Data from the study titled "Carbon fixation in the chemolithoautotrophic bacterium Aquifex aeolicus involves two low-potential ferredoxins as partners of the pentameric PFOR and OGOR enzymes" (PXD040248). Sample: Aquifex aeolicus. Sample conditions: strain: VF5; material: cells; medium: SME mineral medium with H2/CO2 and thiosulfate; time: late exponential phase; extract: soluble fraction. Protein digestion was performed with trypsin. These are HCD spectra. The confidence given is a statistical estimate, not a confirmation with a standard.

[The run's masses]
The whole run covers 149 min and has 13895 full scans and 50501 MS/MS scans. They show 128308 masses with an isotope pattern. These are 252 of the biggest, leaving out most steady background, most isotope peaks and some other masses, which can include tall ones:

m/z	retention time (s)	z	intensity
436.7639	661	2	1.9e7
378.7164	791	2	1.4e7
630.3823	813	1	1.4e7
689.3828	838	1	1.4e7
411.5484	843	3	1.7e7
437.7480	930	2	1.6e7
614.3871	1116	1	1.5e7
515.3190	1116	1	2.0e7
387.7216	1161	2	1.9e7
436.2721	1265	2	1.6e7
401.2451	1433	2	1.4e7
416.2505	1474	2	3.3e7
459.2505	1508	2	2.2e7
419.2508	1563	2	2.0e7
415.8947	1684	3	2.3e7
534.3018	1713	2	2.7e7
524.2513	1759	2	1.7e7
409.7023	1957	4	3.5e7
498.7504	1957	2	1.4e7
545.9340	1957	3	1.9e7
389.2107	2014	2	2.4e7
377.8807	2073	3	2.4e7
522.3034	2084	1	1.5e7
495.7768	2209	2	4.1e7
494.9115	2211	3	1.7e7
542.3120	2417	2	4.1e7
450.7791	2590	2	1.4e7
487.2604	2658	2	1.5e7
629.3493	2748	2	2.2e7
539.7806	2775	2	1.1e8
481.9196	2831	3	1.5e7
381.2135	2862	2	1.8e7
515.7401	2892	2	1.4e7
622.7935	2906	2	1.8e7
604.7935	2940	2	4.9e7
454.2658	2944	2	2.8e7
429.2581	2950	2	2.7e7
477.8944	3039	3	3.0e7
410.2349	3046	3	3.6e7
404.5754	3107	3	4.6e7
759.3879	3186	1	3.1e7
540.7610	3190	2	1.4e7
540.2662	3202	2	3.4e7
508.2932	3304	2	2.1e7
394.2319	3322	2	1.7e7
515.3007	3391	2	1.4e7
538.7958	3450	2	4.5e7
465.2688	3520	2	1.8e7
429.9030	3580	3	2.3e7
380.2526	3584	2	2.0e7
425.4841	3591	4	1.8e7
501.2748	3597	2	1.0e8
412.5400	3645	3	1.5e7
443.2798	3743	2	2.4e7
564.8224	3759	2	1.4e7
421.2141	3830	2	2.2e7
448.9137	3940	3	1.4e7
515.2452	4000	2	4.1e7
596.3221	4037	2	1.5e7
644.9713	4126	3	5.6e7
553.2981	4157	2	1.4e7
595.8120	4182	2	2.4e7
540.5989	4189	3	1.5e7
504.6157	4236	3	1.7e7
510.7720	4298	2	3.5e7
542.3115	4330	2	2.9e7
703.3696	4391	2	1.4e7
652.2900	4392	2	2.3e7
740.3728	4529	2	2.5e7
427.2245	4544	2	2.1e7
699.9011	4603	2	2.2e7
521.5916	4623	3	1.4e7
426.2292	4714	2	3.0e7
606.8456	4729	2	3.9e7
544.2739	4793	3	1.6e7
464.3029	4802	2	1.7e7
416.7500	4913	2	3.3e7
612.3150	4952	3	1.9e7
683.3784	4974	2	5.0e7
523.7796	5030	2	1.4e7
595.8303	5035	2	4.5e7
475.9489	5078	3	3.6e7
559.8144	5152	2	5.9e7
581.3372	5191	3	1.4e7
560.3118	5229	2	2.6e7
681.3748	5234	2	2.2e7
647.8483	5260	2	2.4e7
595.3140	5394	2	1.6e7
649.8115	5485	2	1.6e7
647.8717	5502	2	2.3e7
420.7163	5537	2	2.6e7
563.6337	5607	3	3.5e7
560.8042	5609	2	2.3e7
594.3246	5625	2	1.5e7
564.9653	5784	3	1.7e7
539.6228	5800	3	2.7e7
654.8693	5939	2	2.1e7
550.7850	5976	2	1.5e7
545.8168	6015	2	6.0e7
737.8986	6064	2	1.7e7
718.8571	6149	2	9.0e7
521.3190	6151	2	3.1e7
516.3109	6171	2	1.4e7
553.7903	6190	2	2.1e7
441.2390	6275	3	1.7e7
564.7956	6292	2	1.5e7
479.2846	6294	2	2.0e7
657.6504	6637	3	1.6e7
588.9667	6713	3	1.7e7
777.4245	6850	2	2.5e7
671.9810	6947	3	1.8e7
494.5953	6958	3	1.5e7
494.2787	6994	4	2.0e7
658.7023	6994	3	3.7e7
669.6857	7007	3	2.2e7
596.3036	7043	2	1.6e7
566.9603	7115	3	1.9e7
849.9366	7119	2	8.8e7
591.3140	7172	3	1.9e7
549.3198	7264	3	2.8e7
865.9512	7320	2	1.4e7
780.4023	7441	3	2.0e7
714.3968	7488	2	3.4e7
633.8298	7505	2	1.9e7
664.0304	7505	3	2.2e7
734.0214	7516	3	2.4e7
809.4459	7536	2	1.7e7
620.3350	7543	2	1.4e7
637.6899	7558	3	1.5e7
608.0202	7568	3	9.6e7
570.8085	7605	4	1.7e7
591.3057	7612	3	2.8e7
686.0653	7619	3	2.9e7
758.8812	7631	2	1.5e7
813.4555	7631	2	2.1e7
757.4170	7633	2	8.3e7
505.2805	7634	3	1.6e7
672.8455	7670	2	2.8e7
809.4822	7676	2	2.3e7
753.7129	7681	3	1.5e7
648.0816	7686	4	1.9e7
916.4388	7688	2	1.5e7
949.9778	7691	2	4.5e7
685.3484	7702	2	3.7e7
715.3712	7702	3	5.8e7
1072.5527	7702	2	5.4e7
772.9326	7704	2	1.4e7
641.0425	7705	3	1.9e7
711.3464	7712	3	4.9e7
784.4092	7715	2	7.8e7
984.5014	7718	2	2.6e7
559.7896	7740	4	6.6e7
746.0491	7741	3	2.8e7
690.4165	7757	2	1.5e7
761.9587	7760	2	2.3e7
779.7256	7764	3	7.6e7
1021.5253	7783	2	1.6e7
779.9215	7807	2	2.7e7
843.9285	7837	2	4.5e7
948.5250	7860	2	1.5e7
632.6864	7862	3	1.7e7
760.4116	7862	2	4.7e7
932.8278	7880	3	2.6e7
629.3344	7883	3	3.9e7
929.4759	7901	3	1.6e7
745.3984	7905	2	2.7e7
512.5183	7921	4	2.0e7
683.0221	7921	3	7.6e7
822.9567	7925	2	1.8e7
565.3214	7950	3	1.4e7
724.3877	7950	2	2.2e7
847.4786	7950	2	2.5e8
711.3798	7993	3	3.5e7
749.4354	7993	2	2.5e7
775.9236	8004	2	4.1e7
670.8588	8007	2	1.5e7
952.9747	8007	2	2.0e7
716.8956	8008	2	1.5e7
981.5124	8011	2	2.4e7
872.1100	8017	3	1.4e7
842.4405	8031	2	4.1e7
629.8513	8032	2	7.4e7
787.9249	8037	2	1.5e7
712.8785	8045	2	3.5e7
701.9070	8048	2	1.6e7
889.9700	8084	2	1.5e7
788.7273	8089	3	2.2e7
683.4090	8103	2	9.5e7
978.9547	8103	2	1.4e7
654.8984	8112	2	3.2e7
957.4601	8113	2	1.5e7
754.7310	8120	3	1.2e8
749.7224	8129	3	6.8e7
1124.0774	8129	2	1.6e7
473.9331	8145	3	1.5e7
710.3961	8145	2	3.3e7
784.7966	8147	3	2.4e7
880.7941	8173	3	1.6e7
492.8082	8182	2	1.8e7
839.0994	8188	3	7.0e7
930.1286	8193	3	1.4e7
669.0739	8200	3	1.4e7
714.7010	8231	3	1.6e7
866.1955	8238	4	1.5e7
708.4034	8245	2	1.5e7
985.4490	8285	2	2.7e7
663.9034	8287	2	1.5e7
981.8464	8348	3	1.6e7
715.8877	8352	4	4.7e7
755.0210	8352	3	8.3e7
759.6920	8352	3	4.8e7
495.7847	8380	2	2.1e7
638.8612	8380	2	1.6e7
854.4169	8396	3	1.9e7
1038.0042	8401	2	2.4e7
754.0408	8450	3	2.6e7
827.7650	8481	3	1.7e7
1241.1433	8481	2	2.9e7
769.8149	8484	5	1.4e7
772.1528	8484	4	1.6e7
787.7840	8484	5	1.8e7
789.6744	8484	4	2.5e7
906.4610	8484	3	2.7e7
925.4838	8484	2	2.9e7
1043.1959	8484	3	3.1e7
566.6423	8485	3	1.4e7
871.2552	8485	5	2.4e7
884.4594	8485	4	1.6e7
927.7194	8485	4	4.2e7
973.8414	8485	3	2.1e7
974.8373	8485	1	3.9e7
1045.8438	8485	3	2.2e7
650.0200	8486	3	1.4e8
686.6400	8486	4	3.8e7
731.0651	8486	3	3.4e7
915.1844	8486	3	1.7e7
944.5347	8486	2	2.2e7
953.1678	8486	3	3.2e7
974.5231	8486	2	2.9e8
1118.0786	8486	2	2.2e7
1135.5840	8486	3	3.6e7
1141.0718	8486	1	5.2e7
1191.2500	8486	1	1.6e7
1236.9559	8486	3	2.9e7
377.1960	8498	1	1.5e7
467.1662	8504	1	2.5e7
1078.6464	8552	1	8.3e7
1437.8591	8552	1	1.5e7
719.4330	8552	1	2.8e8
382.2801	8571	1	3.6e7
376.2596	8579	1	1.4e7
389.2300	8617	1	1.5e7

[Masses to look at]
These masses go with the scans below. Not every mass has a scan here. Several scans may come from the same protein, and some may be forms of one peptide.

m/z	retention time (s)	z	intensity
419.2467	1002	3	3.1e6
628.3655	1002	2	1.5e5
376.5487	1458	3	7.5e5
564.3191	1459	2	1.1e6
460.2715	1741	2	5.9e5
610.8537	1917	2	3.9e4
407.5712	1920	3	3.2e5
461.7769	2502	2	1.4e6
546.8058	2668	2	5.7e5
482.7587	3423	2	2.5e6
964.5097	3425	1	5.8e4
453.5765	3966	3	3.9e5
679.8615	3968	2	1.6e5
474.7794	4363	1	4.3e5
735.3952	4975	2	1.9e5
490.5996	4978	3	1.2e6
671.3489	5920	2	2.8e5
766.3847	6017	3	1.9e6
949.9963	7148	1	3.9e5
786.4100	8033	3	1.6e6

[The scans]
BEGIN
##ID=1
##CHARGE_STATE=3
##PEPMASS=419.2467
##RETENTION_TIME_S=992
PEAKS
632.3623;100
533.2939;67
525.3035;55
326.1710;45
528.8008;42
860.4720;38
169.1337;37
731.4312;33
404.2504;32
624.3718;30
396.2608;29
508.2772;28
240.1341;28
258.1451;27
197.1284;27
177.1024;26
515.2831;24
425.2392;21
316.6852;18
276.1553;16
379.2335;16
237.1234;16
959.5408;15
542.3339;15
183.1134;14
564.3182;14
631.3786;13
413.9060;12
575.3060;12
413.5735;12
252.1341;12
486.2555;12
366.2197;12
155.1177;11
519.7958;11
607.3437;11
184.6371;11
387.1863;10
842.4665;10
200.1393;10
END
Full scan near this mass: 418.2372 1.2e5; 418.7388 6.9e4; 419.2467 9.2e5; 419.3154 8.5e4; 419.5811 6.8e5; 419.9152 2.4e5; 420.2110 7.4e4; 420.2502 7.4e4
Annotated peaks: [(276.1553, "y2 +EK"), (404.2504, "y3 +K"), (533.2939, "y4 +E"), (632.3623, "y5 +V"), (316.6852, "y5^2+"), (731.4312, "y6 +V"), (366.2197, "y6^2+"), (860.4720, "y7 +E"), (959.5408, "y8 +V"), (528.8008, "y9^2+ +P"), (564.3182, "y10^2+ +A"), (200.1393, "b2 +KA"), (396.2608, "b4 +PV"), (525.3035, "b5 +E"), (624.3718, "b6 +V"), (258.1451, "y2-H2O"), (515.2831, "y4-H2O"), (842.4665, "y7-H2O"), (519.7958, "y9-H2O^2+"), (183.1134, "b2-NH3"), (379.2335, "b4-NH3"), (508.2772, "b5-NH3"), (607.3437, "b6-NH3"), (413.5735, "prec-NH3^3+"), (169.1337, "PV-CO internal"), (197.1284, "PV internal"), (326.1710, "PVE internal"), (387.1863, "EKE internal"), (425.2392, "PVEV internal"), (486.2555, "VEKE internal"), (413.9060, "prec-NH3^3+ isotope")]
Rank 1: KAPVEVVEKEK (0.99)
From: Valine--tRNA ligase (valS, O67411)

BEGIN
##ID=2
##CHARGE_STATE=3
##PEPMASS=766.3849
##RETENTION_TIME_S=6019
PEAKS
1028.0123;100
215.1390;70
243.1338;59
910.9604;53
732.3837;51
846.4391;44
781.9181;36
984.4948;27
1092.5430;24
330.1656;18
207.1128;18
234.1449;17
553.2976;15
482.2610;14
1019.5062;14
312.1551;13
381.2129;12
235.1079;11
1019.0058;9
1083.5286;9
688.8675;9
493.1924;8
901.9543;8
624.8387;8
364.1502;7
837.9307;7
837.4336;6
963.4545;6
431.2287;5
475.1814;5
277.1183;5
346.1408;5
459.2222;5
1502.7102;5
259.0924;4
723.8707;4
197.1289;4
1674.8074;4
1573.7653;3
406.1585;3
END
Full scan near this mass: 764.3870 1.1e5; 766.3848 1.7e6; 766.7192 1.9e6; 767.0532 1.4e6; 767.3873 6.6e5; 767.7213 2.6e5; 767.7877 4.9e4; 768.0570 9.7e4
Annotated peaks: [(234.1449, "y2 +SK"), (381.2129, "y3 +F"), (482.2610, "y4 +T"), (553.2976, "y5 +A"), (624.8387, "y11^2+"), (688.8675, "y12^2+ +Q"), (732.3837, "y13^2+ +S"), (781.9181, "y14^2+ +V"), (846.4391, "y15^2+ +E"), (910.9604, "y16^2+ +E"), (984.4948, "y17^2+ +F"), (1028.0123, "y18^2+ +S"), (243.1338, "b2 +LE"), (330.1656, "b3 +S"), (723.8707, "y13-NH3^2+"), (837.4336, "y15-H2O^2+"), (837.9307, "y15-NH3^2+"), (901.9543, "y16-H2O^2+"), (1019.0058, "y18-H2O^2+"), (1019.5062, "y18-NH3^2+"), (1083.5286, "y19-H2O^2+"), (312.1551, "b3-H2O"), (459.2222, "b4-H2O"), (215.1390, "a2"), (207.1128, "SF-CO internal"), (235.1079, "SF internal"), (259.0924, "EE internal"), (277.1183, "FE internal"), (346.1408, "ESF-H2O internal"), (364.1502, "ESF internal"), (406.1585, "FEE internal"), (493.1924, "ESFE internal")]
Rank 1: LESFEEVSQRPQNTVATFSK (0.99)
From: Valine--tRNA ligase (valS, O67411)

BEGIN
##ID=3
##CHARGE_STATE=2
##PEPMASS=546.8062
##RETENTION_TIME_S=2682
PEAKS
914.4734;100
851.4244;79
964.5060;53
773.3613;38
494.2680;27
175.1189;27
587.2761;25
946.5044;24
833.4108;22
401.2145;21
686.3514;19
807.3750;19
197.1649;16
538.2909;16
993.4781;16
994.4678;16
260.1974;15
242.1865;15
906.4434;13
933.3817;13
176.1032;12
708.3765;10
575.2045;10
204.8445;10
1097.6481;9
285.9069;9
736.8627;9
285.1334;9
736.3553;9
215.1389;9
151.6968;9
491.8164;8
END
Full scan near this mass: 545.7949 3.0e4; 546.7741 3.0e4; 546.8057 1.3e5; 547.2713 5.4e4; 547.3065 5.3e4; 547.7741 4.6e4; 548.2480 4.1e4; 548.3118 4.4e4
Annotated peaks: [(260.1974, "y2 +LK"), (851.4244, "y7"), (964.5060, "y8 +L"), (242.1865, "b2 +KL"), (686.3514, "b6"), (833.4108, "b7 +F"), (946.5044, "b8 +L"), (538.2909, "prec-NH3^2+")]
Rank 1: KLSNENFLK (0.98)
From: Valine--tRNA ligase (valS, O67411)

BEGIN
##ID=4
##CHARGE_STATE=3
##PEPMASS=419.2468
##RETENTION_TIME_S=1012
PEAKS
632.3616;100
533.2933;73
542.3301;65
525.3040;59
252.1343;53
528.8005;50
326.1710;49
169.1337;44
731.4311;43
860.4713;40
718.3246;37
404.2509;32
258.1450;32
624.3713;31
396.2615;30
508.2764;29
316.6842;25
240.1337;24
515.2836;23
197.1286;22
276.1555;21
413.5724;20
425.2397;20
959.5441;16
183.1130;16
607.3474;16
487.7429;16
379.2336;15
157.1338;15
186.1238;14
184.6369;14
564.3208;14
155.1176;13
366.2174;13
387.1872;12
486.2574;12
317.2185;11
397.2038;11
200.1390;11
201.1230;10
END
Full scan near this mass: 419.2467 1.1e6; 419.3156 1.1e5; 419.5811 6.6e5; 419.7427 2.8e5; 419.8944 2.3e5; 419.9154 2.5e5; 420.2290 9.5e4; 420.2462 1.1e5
The same precursor as scan 1 and at about the same time. Shared peaks include that scan's y5, y5^2+, y6, y6^2+, y7, y8, y9^2+ and y10^2+.
Annotated peaks: [(276.1555, "y2 +EK"), (404.2509, "y3 +K"), (533.2933, "y4 +E"), (632.3616, "y5 +V"), (316.6842, "y5^2+"), (731.4311, "y6 +V"), (366.2174, "y6^2+"), (860.4713, "y7 +E"), (959.5441, "y8 +V"), (528.8005, "y9^2+ +P"), (564.3208, "y10^2+ +A"), (200.1390, "b2 +KA"), (396.2615, "b4 +PV"), (525.3040, "b5 +E"), (624.3713, "b6 +V"), (258.1450, "y2-H2O"), (515.2836, "y4-H2O"), (183.1130, "b2-NH3"), (379.2336, "b4-NH3"), (508.2764, "b5-NH3"), (607.3474, "b6-NH3"), (413.5724, "prec-NH3^3+"), (169.1337, "PV-CO internal"), (197.1286, "PV internal"), (326.1710, "PVE internal"), (387.1872, "EKE internal"), (425.2397, "PVEV internal"), (486.2574, "VEKE internal")]
Rank 1: KAPVEVVEKEK (0.99)
From: Valine--tRNA ligase (valS, O67411)

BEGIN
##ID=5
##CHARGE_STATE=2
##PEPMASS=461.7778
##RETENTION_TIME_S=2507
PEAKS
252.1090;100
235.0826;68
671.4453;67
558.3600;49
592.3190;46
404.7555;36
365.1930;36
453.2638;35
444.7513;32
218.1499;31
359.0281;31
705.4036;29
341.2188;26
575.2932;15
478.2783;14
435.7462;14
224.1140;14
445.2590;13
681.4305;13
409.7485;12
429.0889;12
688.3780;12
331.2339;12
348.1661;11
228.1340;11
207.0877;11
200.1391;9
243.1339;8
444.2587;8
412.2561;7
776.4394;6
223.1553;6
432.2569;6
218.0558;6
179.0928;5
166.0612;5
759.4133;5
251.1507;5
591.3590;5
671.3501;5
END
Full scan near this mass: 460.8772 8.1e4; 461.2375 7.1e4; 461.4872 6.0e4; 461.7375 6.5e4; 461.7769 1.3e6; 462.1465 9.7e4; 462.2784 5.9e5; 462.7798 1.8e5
Annotated peaks: [(218.1499, "y2 +AK"), (331.2339, "y3 +L"), (558.3600, "y5 +LN"), (671.4453, "y6 +I"), (404.7555, "y7^2+ +H"), (252.1090, "b2 +NH"), (365.1930, "b3 +I"), (478.2783, "b4 +L"), (592.3190, "b5 +N"), (705.4036, "b6 +L"), (776.4394, "b7 +A"), (200.1391, "y2-H2O"), (235.0826, "b2-NH3"), (348.1661, "b3-NH3"), (575.2932, "b5-NH3"), (688.3780, "b6-NH3"), (759.4133, "b7-NH3"), (224.1140, "a2"), (453.2638, "prec-NH3^2+"), (223.1553, "HI-CO internal"), (228.1340, "LN internal"), (251.1507, "HI internal"), (341.2188, "ILN internal"), (412.2561, "LNLA internal")]
Rank 1: NHILNLAK (0.99)
From: Valine--tRNA ligase (valS, O67411)

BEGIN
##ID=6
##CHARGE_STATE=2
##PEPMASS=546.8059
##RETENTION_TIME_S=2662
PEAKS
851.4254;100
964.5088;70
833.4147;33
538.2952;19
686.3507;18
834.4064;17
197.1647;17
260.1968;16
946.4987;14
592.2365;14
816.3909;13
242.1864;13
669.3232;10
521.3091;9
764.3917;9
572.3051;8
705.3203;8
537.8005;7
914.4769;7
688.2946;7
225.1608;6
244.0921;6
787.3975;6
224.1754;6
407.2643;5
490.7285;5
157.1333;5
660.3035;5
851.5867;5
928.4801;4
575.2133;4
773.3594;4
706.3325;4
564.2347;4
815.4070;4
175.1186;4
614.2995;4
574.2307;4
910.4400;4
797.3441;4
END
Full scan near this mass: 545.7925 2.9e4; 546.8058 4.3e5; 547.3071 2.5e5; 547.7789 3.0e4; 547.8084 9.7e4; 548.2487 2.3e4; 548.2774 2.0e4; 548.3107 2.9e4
Same precursor as scan 3 and at about the same time. Recurring here: scan 3's b2, b6, b7, b8, y2, y7 and y8.
Annotated peaks: [(260.1968, "y2 +LK"), (407.2643, "y3 +F"), (521.3091, "y4 +N"), (764.3917, "y6 +NE"), (851.4254, "y7 +S"), (964.5088, "y8 +L"), (242.1864, "b2 +KL"), (572.3051, "b5 +SNE"), (686.3507, "b6 +N"), (833.4147, "b7 +F"), (946.4987, "b8 +L"), (834.4064, "y7-NH3"), (224.1754, "b2-H2O"), (225.1608, "b2-NH3"), (669.3232, "b6-NH3"), (815.4070, "b7-H2O"), (816.3909, "b7-NH3"), (928.4801, "b8-H2O"), (537.8005, "prec-H2O^2+"), (538.2952, "prec-NH3^2+"), (244.0921, "NE internal")]
Rank 1: KLSNENFLK (0.99)
From: Valine--tRNA ligase (valS, O67411)

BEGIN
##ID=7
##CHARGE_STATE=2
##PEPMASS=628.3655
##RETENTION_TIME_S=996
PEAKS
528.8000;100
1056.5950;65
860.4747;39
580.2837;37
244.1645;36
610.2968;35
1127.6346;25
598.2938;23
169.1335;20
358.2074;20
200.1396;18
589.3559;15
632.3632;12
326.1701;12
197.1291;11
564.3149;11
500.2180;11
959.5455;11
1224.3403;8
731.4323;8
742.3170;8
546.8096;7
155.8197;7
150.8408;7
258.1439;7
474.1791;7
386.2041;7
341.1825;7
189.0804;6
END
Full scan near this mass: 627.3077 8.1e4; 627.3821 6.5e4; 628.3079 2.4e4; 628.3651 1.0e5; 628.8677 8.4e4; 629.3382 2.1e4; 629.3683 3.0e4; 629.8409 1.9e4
The same neutral mass as scan 1, at another charge and at about the same time. The peaks in common include that scan's b2, y5, y6, y7, y8, y9^2+ and y10^2+.
Annotated peaks: [(632.3632, "y5"), (731.4323, "y6 +V"), (860.4747, "y7 +E"), (959.5455, "y8 +V"), (1056.5950, "y9 +P"), (528.8000, "y9^2+"), (1127.6346, "y10 +A"), (564.3149, "y10^2+"), (200.1396, "b2 +KA"), (258.1439, "y2-H2O"), (169.1335, "PV-CO internal"), (197.1291, "PV internal"), (326.1701, "PVE internal")]
Rank 1: KAPVEVVEKEK (0.99)
From: Valine--tRNA ligase (valS, O67411)

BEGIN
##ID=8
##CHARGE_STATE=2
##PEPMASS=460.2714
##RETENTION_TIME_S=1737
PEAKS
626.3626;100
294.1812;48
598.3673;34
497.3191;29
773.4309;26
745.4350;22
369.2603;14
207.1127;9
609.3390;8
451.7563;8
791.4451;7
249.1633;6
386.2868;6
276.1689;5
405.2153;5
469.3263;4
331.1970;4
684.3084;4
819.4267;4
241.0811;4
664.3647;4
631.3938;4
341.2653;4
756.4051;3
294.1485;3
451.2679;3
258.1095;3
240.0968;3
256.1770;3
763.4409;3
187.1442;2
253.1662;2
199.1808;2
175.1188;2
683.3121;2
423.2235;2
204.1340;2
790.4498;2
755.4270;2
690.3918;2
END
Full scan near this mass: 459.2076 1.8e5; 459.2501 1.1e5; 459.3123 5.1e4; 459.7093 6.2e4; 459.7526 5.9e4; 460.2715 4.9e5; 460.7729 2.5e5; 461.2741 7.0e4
Annotated peaks: [(294.1812, "y2 +FK"), (423.2235, "y3 +E"), (664.3647, "y5 +IQ"), (763.4409, "y6 +V"), (256.1770, "b2 +RV"), (369.2603, "b3 +I"), (497.3191, "b4 +Q"), (249.1633, "b4^2+"), (626.3626, "b5 +E"), (773.4309, "b6 +F"), (276.1689, "y2-H2O"), (405.2153, "y3-H2O"), (609.3390, "b5-NH3"), (755.4270, "b6-H2O"), (756.4051, "b6-NH3"), (341.2653, "a3"), (469.3263, "a4"), (598.3673, "a5"), (745.4350, "a6"), (451.2679, "prec-H2O^2+"), (451.7563, "prec-NH3^2+"), (240.0968, "QE-H2O internal"), (258.1095, "QE internal")]
Rank 1: RVIQEFK (0.99)
From: Valine--tRNA ligase (valS, O67411)

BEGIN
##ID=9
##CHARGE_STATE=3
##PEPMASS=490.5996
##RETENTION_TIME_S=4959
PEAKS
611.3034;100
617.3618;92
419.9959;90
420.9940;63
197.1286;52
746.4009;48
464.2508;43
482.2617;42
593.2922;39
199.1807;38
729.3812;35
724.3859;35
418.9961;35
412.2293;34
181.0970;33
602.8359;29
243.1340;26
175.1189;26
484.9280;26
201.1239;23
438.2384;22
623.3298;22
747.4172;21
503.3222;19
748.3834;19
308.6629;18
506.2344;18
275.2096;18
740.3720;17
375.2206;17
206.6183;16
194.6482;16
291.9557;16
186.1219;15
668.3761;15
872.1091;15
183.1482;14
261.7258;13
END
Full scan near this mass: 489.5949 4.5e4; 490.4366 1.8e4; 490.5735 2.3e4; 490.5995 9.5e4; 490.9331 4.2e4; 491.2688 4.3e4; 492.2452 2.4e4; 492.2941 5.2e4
Annotated peaks: [(275.2096, "y2 +KK"), (194.6482, "y3^2+ +L"), (503.3222, "y4 +D"), (617.3618, "y5 +N"), (746.4009, "y6 +E"), (623.3298, "y10^2+"), (482.2617, "b4"), (611.3034, "b5 +E"), (724.3859, "b6 +L"), (729.3812, "y6-NH3"), (464.2508, "b4-H2O"), (593.2922, "b5-H2O"), (197.1286, "a2"), (484.9280, "prec-NH3^3+"), (243.1340, "EL internal")]
Rank 1: (pyro)-QIKEELENDLKK (0.99)
From: Valine--tRNA ligase (valS, O67411)

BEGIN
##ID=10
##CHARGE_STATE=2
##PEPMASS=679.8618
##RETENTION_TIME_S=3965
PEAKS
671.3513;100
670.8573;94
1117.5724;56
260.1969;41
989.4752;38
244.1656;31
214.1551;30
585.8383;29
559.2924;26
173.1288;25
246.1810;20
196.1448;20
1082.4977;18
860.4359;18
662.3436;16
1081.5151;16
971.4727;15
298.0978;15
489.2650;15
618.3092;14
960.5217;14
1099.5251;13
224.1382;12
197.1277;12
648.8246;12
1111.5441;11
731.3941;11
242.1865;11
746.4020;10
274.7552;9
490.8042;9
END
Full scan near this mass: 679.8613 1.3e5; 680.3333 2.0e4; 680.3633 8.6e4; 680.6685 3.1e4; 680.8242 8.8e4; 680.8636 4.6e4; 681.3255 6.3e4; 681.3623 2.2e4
Annotated peaks: [(260.1969, "y2 +LK"), (489.2650, "y4 +ND"), (618.3092, "y5 +E"), (731.3941, "y6 +L"), (860.4359, "y7 +E"), (989.4752, "y8 +E"), (1117.5724, "y9 +K"), (559.2924, "y9^2+"), (1099.5251, "b9"), (242.1865, "y2-H2O"), (971.4727, "y8-H2O"), (224.1382, "b2-H2O"), (1081.5151, "b9-H2O"), (1082.4977, "b9-NH3"), (214.1551, "a2"), (670.8573, "prec-H2O^2+"), (671.3513, "prec-NH3^2+")]
Rank 1: QIKEELENDLK (0.99)
From: Valine--tRNA ligase (valS, O67411)

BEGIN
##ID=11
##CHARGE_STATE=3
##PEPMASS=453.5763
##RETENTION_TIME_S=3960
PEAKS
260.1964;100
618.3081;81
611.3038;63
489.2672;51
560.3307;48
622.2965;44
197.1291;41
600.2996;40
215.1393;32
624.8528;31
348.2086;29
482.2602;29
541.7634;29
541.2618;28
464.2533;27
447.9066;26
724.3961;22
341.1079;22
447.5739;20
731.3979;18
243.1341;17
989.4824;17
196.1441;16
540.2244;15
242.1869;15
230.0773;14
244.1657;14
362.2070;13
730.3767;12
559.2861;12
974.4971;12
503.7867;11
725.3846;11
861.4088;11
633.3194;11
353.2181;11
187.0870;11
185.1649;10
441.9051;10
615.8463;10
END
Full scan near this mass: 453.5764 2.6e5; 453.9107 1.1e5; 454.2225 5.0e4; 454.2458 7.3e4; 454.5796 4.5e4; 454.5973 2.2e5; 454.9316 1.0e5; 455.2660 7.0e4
Same neutral mass as scan 10, in a different charge state and at about the same time. Shared peaks include scan 10's y2, y4, y5, y6, y8 and y9^2+.
Annotated peaks: [(260.1964, "y2 +LK"), (489.2672, "y4 +ND"), (618.3081, "y5 +E"), (731.3979, "y6 +L"), (989.4824, "y8 +EE"), (559.2861, "y9^2+ +K"), (242.1869, "y2-H2O"), (600.2996, "y5-H2O"), (353.2181, "b3-NH3"), (482.2602, "b4-NH3"), (611.3038, "b5-NH3"), (724.3961, "b6-NH3"), (362.2070, "b6-H2O^2+"), (541.2618, "b9-H2O^2+"), (541.7634, "b9-NH3^2+"), (447.5739, "prec-H2O^3+"), (447.9066, "prec-NH3^3+"), (215.1393, "EL-CO internal"), (230.0773, "ND internal"), (243.1341, "EL internal")]
Rank 1: QIKEELENDLK (0.99)
From: Valine--tRNA ligase (valS, O67411)

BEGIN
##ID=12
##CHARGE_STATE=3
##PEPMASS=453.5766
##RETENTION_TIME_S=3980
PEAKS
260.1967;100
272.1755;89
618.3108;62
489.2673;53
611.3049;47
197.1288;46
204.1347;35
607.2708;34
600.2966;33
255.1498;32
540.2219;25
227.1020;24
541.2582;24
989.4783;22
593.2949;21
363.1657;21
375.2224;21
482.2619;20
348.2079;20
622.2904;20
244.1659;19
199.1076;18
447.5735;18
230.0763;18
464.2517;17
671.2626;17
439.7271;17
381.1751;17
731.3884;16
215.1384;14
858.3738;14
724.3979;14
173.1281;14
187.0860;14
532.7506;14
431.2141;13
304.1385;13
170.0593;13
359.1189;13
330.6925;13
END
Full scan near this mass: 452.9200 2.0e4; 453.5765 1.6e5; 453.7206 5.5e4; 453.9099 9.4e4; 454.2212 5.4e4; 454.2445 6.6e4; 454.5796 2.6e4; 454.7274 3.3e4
The same precursor as scan 11 and at about the same time. Recurring here: scan 11's y2, y4, y5, y6 and y8.
Annotated peaks: [(260.1967, "y2 +LK"), (375.2224, "y3 +D"), (489.2673, "y4 +N"), (618.3108, "y5 +E"), (731.3884, "y6 +L"), (989.4783, "y8 +EE"), (600.2966, "y5-H2O"), (482.2619, "b4-NH3"), (611.3049, "b5-NH3"), (724.3979, "b6-NH3"), (541.2582, "b9-H2O^2+"), (447.5735, "prec-H2O^3+"), (230.0763, "ND internal"), (359.1189, "END internal")]
Rank 1: QIKEELENDLK (0.99)
From: Valine--tRNA ligase (valS, O67411)

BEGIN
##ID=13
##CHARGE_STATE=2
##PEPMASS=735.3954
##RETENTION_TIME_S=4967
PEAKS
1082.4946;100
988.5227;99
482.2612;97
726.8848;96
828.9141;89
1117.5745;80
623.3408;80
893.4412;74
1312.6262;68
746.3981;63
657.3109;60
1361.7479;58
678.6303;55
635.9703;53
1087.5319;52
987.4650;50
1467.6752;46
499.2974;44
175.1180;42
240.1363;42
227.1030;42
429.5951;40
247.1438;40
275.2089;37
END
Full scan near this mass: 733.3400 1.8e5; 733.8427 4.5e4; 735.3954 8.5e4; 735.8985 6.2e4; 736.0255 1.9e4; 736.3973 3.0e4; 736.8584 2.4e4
The same neutral mass as scan 9, in a different charge state and at about the same time. Shared peaks include scan 9's b4, y2, y6 and y10^2+.
Annotated peaks: [(275.2089, "y2 +KK"), (746.3981, "y6"), (988.5227, "y8 +EL"), (1117.5745, "y9 +E"), (623.3408, "y10^2+ +K"), (482.2612, "b4"), (1082.4946, "b9"), (726.8848, "prec-NH3^2+")]
Rank 1: (pyro)-QIKEELENDLKK (0.99)
From: Valine--tRNA ligase (valS, O67411)

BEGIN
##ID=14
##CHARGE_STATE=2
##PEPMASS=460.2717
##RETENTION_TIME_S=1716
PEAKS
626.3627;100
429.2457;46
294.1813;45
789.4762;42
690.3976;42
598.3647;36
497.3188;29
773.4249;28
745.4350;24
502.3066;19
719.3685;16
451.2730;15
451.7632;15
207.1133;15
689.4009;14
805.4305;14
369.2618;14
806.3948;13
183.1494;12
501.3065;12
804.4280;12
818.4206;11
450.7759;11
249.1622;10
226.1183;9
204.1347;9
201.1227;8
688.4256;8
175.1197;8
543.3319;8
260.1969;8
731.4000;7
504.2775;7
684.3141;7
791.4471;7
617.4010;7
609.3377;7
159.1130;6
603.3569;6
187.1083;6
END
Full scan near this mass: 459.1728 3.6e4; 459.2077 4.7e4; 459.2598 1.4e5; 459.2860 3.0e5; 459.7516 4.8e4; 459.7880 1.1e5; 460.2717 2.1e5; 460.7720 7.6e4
Same precursor as scan 8 and at about the same time. The peaks in common include scan 8's b3, b4, b4^2+, b5, b6 and y2.
Annotated peaks: [(294.1813, "y2 +FK"), (369.2618, "b3 +RVI"), (497.3188, "b4 +Q"), (249.1622, "b4^2+"), (626.3627, "b5 +E"), (773.4249, "b6 +F"), (745.4350, "y6-H2O"), (609.3377, "b5-NH3"), (598.3647, "a5"), (451.2730, "prec-H2O^2+"), (451.7632, "prec-NH3^2+")]
Rank 1: RVIQEFK (0.75)
From: Valine--tRNA ligase (valS, O67411), if the peptide is right

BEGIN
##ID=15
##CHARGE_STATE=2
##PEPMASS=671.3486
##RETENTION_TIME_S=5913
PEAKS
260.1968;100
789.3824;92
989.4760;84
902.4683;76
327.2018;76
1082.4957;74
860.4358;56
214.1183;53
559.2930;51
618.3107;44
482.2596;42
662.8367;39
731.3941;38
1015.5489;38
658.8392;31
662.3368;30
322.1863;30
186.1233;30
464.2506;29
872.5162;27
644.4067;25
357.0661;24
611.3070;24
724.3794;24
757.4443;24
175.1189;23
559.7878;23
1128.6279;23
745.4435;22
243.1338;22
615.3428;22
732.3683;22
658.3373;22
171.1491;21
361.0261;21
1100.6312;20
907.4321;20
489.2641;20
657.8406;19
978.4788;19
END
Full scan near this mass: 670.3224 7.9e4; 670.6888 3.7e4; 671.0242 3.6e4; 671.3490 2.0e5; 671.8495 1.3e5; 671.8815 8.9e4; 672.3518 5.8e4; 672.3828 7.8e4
Relative to scan 11, this peptide measures about 17.02 Da lighter. Recurring here: scan 11's y2, y4, y5, y6, y8 and y9^2+.
Annotated peaks: [(260.1968, "y2 +LK"), (489.2641, "y4 +ND"), (618.3107, "y5 +E"), (731.3941, "y6 +L"), (860.4358, "y7 +E"), (989.4760, "y8 +E"), (559.2930, "y9^2+ +K"), (482.2596, "b4"), (611.3070, "b5 +E"), (724.3794, "b6 +L"), (1082.4957, "b9 +END"), (464.2506, "b4-H2O"), (662.3368, "prec-H2O^2+"), (662.8367, "prec-NH3^2+"), (243.1338, "EL internal")]
Rank 1: (pyro)-QIKEELENDLK (0.99)
From: Valine--tRNA ligase (valS, O67411)
Further peaks fit a co-eluting peptide: NVLIIGGGDGGTLR [z=2] - y1 175.1189, b2 214.1183, b3 327.2018, y8 732.3683, y9 789.3824, y10 902.4683, y11 1015.5489

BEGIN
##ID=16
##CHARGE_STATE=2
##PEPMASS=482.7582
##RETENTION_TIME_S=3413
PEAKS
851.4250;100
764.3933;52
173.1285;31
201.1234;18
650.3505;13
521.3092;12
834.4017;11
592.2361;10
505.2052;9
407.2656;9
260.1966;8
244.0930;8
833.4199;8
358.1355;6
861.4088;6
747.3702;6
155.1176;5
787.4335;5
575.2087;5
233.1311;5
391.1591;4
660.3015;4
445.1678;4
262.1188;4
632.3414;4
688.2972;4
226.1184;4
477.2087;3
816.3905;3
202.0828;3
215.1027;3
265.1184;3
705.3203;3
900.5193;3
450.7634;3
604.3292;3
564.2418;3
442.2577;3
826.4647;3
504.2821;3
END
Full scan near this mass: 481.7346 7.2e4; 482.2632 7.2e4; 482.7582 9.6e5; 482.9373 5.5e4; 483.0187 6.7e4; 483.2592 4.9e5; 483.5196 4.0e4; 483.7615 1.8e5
Relative to scan 6, the neutral mass is about 128.10 Da lighter. Shared peaks include that scan's y2, y3, y4, y6 and y7. Moved by the same mass: that scan's b7 to 705.3203 (b6 here).
Annotated peaks: [(260.1966, "y2 +LK"), (407.2656, "y3 +F"), (521.3092, "y4 +N"), (650.3505, "y5 +E"), (764.3933, "y6 +N"), (851.4250, "y7 +S"), (201.1234, "b2 +LS"), (705.3203, "b6"), (504.2821, "y4-NH3"), (632.3414, "y5-H2O"), (747.3702, "y6-NH3"), (833.4199, "y7-H2O"), (834.4017, "y7-NH3"), (688.2972, "b6-NH3"), (173.1285, "a2"), (202.0828, "SN internal"), (244.0930, "NE internal"), (262.1188, "NF internal"), (358.1355, "NEN internal"), (391.1591, "ENF internal"), (445.1678, "SNEN internal"), (505.2052, "NENF internal")]
Rank 1: LSNENFLK (0.99)
From: Valine--tRNA ligase (valS, O67411)

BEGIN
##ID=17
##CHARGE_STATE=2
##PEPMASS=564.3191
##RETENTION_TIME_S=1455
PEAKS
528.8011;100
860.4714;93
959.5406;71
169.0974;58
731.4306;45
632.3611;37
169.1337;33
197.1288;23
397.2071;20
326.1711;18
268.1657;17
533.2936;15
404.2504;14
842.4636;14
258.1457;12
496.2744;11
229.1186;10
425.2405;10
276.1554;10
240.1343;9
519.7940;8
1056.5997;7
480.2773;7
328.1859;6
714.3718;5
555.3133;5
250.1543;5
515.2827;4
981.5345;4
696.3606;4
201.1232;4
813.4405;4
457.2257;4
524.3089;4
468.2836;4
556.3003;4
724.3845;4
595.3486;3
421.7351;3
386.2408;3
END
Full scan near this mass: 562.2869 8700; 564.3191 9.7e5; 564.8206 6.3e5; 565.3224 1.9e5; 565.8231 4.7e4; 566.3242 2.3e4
Compared with scan 7, the neutral mass is about 128.09 Da lighter. Shared peaks include that scan's y5, y6, y7, y8, y9 and y9^2+.
Annotated peaks: [(276.1554, "y2 +EK"), (404.2504, "y3 +K"), (533.2936, "y4 +E"), (632.3611, "y5 +V"), (731.4306, "y6 +V"), (860.4714, "y7 +E"), (959.5406, "y8 +V"), (480.2773, "y8^2+"), (1056.5997, "y9 +P"), (528.8011, "y9^2+"), (169.0974, "b2 +AP"), (268.1657, "b3 +V"), (397.2071, "b4 +E"), (496.2744, "b5 +V"), (595.3486, "b6 +V"), (724.3845, "b7 +E"), (981.5345, "b9 +KE"), (258.1457, "y2-H2O"), (386.2408, "y3-H2O"), (515.2827, "y4-H2O"), (842.4636, "y7-H2O"), (421.7351, "y7-H2O^2+"), (519.7940, "y9-H2O^2+"), (250.1543, "b3-H2O"), (468.2836, "a5"), (555.3133, "prec-H2O^2+"), (169.1337, "PV-CO internal"), (197.1288, "PV internal"), (201.1232, "VE-CO internal"), (229.1186, "VE internal"), (326.1711, "PVE internal"), (328.1859, "VEV internal"), (425.2405, "PVEV internal"), (524.3089, "PVEVV internal")]
Rank 1: APVEVVEKEK (0.99)
From: Valine--tRNA ligase (valS, O67411)

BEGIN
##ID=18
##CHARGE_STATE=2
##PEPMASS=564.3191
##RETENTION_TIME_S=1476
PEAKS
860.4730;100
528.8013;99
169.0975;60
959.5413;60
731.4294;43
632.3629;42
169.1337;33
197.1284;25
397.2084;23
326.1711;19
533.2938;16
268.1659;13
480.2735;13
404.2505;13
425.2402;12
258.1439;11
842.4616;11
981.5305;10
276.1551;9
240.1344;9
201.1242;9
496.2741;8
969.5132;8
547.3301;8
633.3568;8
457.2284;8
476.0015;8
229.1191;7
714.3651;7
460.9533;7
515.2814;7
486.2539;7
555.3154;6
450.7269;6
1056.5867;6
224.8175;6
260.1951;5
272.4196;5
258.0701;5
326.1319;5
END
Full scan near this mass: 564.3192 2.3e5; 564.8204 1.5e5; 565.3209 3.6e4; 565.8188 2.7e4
Same precursor as scan 17 and at about the same time. The peaks in common include that scan's y4, y5, y6, y7, y8, y8^2+, y9 and y9^2+.
Annotated peaks: [(276.1551, "y2 +EK"), (404.2505, "y3 +K"), (533.2938, "y4 +E"), (632.3629, "y5 +V"), (731.4294, "y6 +V"), (860.4730, "y7 +E"), (959.5413, "y8 +V"), (480.2735, "y8^2+"), (1056.5867, "y9 +P"), (528.8013, "y9^2+"), (169.0975, "b2 +AP"), (268.1659, "b3 +V"), (397.2084, "b4 +E"), (496.2741, "b5 +V"), (981.5305, "b9"), (258.1439, "y2-H2O"), (515.2814, "y4-H2O"), (842.4616, "y7-H2O"), (555.3154, "prec-H2O^2+"), (169.1337, "PV-CO internal"), (197.1284, "PV internal"), (201.1242, "VE-CO internal"), (229.1191, "VE internal"), (326.1711, "PVE internal"), (425.2402, "PVEV internal"), (457.2284, "EVVE internal"), (486.2539, "VEKE internal")]
Rank 1: APVEVVEKEK (0.99)
From: Valine--tRNA ligase (valS, O67411)

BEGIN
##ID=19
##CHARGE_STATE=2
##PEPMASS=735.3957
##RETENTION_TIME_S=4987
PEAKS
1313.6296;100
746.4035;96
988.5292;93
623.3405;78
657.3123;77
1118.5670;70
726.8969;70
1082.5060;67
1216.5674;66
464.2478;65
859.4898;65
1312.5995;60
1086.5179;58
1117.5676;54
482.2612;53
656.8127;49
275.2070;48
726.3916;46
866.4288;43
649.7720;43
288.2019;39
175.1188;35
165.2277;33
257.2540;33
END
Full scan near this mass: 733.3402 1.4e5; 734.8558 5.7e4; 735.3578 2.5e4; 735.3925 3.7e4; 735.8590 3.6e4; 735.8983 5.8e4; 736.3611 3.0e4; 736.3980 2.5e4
The same neutral mass as scan 9, in a different charge state and at about the same time. The peaks in common include that scan's b4, y2, y6 and y10^2+.
Annotated peaks: [(275.2070, "y2 +KK"), (746.4035, "y6"), (859.4898, "y7 +L"), (988.5292, "y8 +E"), (1117.5676, "y9 +E"), (623.3405, "y10^2+ +K"), (482.2612, "b4"), (1082.5060, "b9"), (464.2478, "b4-H2O"), (726.3916, "prec-H2O^2+"), (726.8969, "prec-H2O^2+ isotope"), (1118.5670, "y9 isotope")]
Rank 1: (pyro)-QIKEELENDLKK (0.99)
From: Valine--tRNA ligase (valS, O67411)

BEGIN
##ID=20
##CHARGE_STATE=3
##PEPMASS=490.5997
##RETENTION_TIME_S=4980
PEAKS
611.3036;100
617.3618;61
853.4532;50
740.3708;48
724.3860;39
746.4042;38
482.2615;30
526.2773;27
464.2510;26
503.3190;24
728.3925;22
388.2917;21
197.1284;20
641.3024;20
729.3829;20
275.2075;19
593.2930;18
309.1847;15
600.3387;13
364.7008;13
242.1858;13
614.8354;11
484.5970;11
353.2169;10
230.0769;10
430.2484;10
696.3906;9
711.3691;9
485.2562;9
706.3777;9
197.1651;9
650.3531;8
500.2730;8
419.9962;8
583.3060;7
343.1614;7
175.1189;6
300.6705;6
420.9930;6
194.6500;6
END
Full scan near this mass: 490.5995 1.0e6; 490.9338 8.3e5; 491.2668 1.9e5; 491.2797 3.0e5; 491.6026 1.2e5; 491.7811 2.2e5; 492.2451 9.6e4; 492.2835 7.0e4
The same precursor as scan 9 and at about the same time. Shared peaks include that scan's b4, b5, b6, y2, y3^2+, y4, y5 and y6.
Annotated peaks: [(275.2075, "y2 +KK"), (388.2917, "y3 +L"), (194.6500, "y3^2+"), (503.3190, "y4 +D"), (617.3618, "y5 +N"), (309.1847, "y5^2+"), (746.4042, "y6 +E"), (430.2484, "y7^2+ +L"), (353.2169, "b3 +(pyro)-QIK"), (482.2615, "b4 +E"), (611.3036, "b5 +E"), (724.3860, "b6 +L"), (600.3387, "y5-NH3"), (300.6705, "y5-NH3^2+"), (728.3925, "y6-H2O"), (729.3829, "y6-NH3"), (364.7008, "y6-H2O^2+"), (464.2510, "b4-H2O"), (593.2930, "b5-H2O"), (706.3777, "b6-H2O"), (197.1284, "a2"), (583.3060, "a5"), (696.3906, "a6"), (484.5970, "prec-H2O^3+"), (230.0769, "ND internal"), (242.1858, "IK internal"), (343.1614, "NDL internal"), (500.2730, "IKEE internal")]
Rank 1: (pyro)-QIKEELENDLKK (0.99)
From: Valine--tRNA ligase (valS, O67411)

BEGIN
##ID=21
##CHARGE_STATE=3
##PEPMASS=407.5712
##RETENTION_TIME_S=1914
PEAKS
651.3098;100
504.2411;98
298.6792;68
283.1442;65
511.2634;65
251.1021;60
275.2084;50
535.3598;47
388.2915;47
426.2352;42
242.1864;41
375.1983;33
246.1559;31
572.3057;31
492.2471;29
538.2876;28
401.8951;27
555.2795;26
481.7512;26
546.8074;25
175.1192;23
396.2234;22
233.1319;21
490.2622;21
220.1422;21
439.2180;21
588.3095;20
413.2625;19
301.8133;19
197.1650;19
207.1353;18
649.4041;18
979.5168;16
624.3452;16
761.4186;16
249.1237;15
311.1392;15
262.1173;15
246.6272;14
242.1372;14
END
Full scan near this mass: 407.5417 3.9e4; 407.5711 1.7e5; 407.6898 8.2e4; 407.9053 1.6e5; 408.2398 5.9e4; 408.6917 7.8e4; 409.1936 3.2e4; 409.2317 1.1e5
Relative to scan 3, this peptide measures about 128.09 Da heavier. The peaks in common include that scan's b2. Moved by the same mass: that scan's y2 to 388.2915 (y3 here), y7 to 979.5168 (y8 here).
Annotated peaks: [(275.2084, "y2 +KK"), (388.2915, "y3 +L"), (535.3598, "y4 +F"), (649.4041, "y5 +N"), (979.5168, "y8 +SNE"), (490.2622, "y8^2+"), (546.8074, "y9^2+ +L"), (242.1864, "b2 +KL"), (572.3057, "b5 +SNE"), (761.4186, "y6-NH3"), (481.7512, "y8-NH3^2+"), (538.2876, "y9-NH3^2+"), (426.2352, "b4-NH3"), (555.2795, "b5-NH3"), (401.8951, "prec-NH3^3+")]
Rank 1: KLSNENFLKK (0.99)
From: Valine--tRNA ligase (valS, O67411)

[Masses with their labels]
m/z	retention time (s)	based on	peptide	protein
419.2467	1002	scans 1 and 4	KAPVEVVEKEK	valS
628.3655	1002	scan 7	KAPVEVVEKEK	valS
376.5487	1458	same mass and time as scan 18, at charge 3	APVEVVEKEK	valS
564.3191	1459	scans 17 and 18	APVEVVEKEK	valS
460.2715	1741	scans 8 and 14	RVIQEFK	valS
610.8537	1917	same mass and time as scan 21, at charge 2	KLSNENFLKK	valS
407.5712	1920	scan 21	KLSNENFLKK	valS
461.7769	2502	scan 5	NHILNLAK	valS
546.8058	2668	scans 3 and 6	KLSNENFLK	valS
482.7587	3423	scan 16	LSNENFLK	valS
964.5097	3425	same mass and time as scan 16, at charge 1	LSNENFLK	valS
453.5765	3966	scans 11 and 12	QIKEELENDLK	valS
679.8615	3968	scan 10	QIKEELENDLK	valS
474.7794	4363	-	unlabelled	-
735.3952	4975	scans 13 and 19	(pyro)-QIKEELENDLKK	valS
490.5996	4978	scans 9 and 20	(pyro)-QIKEELENDLKK	valS
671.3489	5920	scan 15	(pyro)-QIKEELENDLK	valS
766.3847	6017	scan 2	LESFEEVSQRPQNTVATFSK	valS
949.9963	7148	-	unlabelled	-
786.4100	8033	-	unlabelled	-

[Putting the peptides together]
- Scans 1, 2, 3, 4, 5, 6, 7, 8, 9, 10, 11, 12, 13, 15, 16, 17, 18, 19, 20 and 21: 10 peptides of Valine--tRNA ligase (valS, O67411). These scans cover residues 1052-1086 and 1124-1155 of its 1165 residues. Scan 14 may belong here too.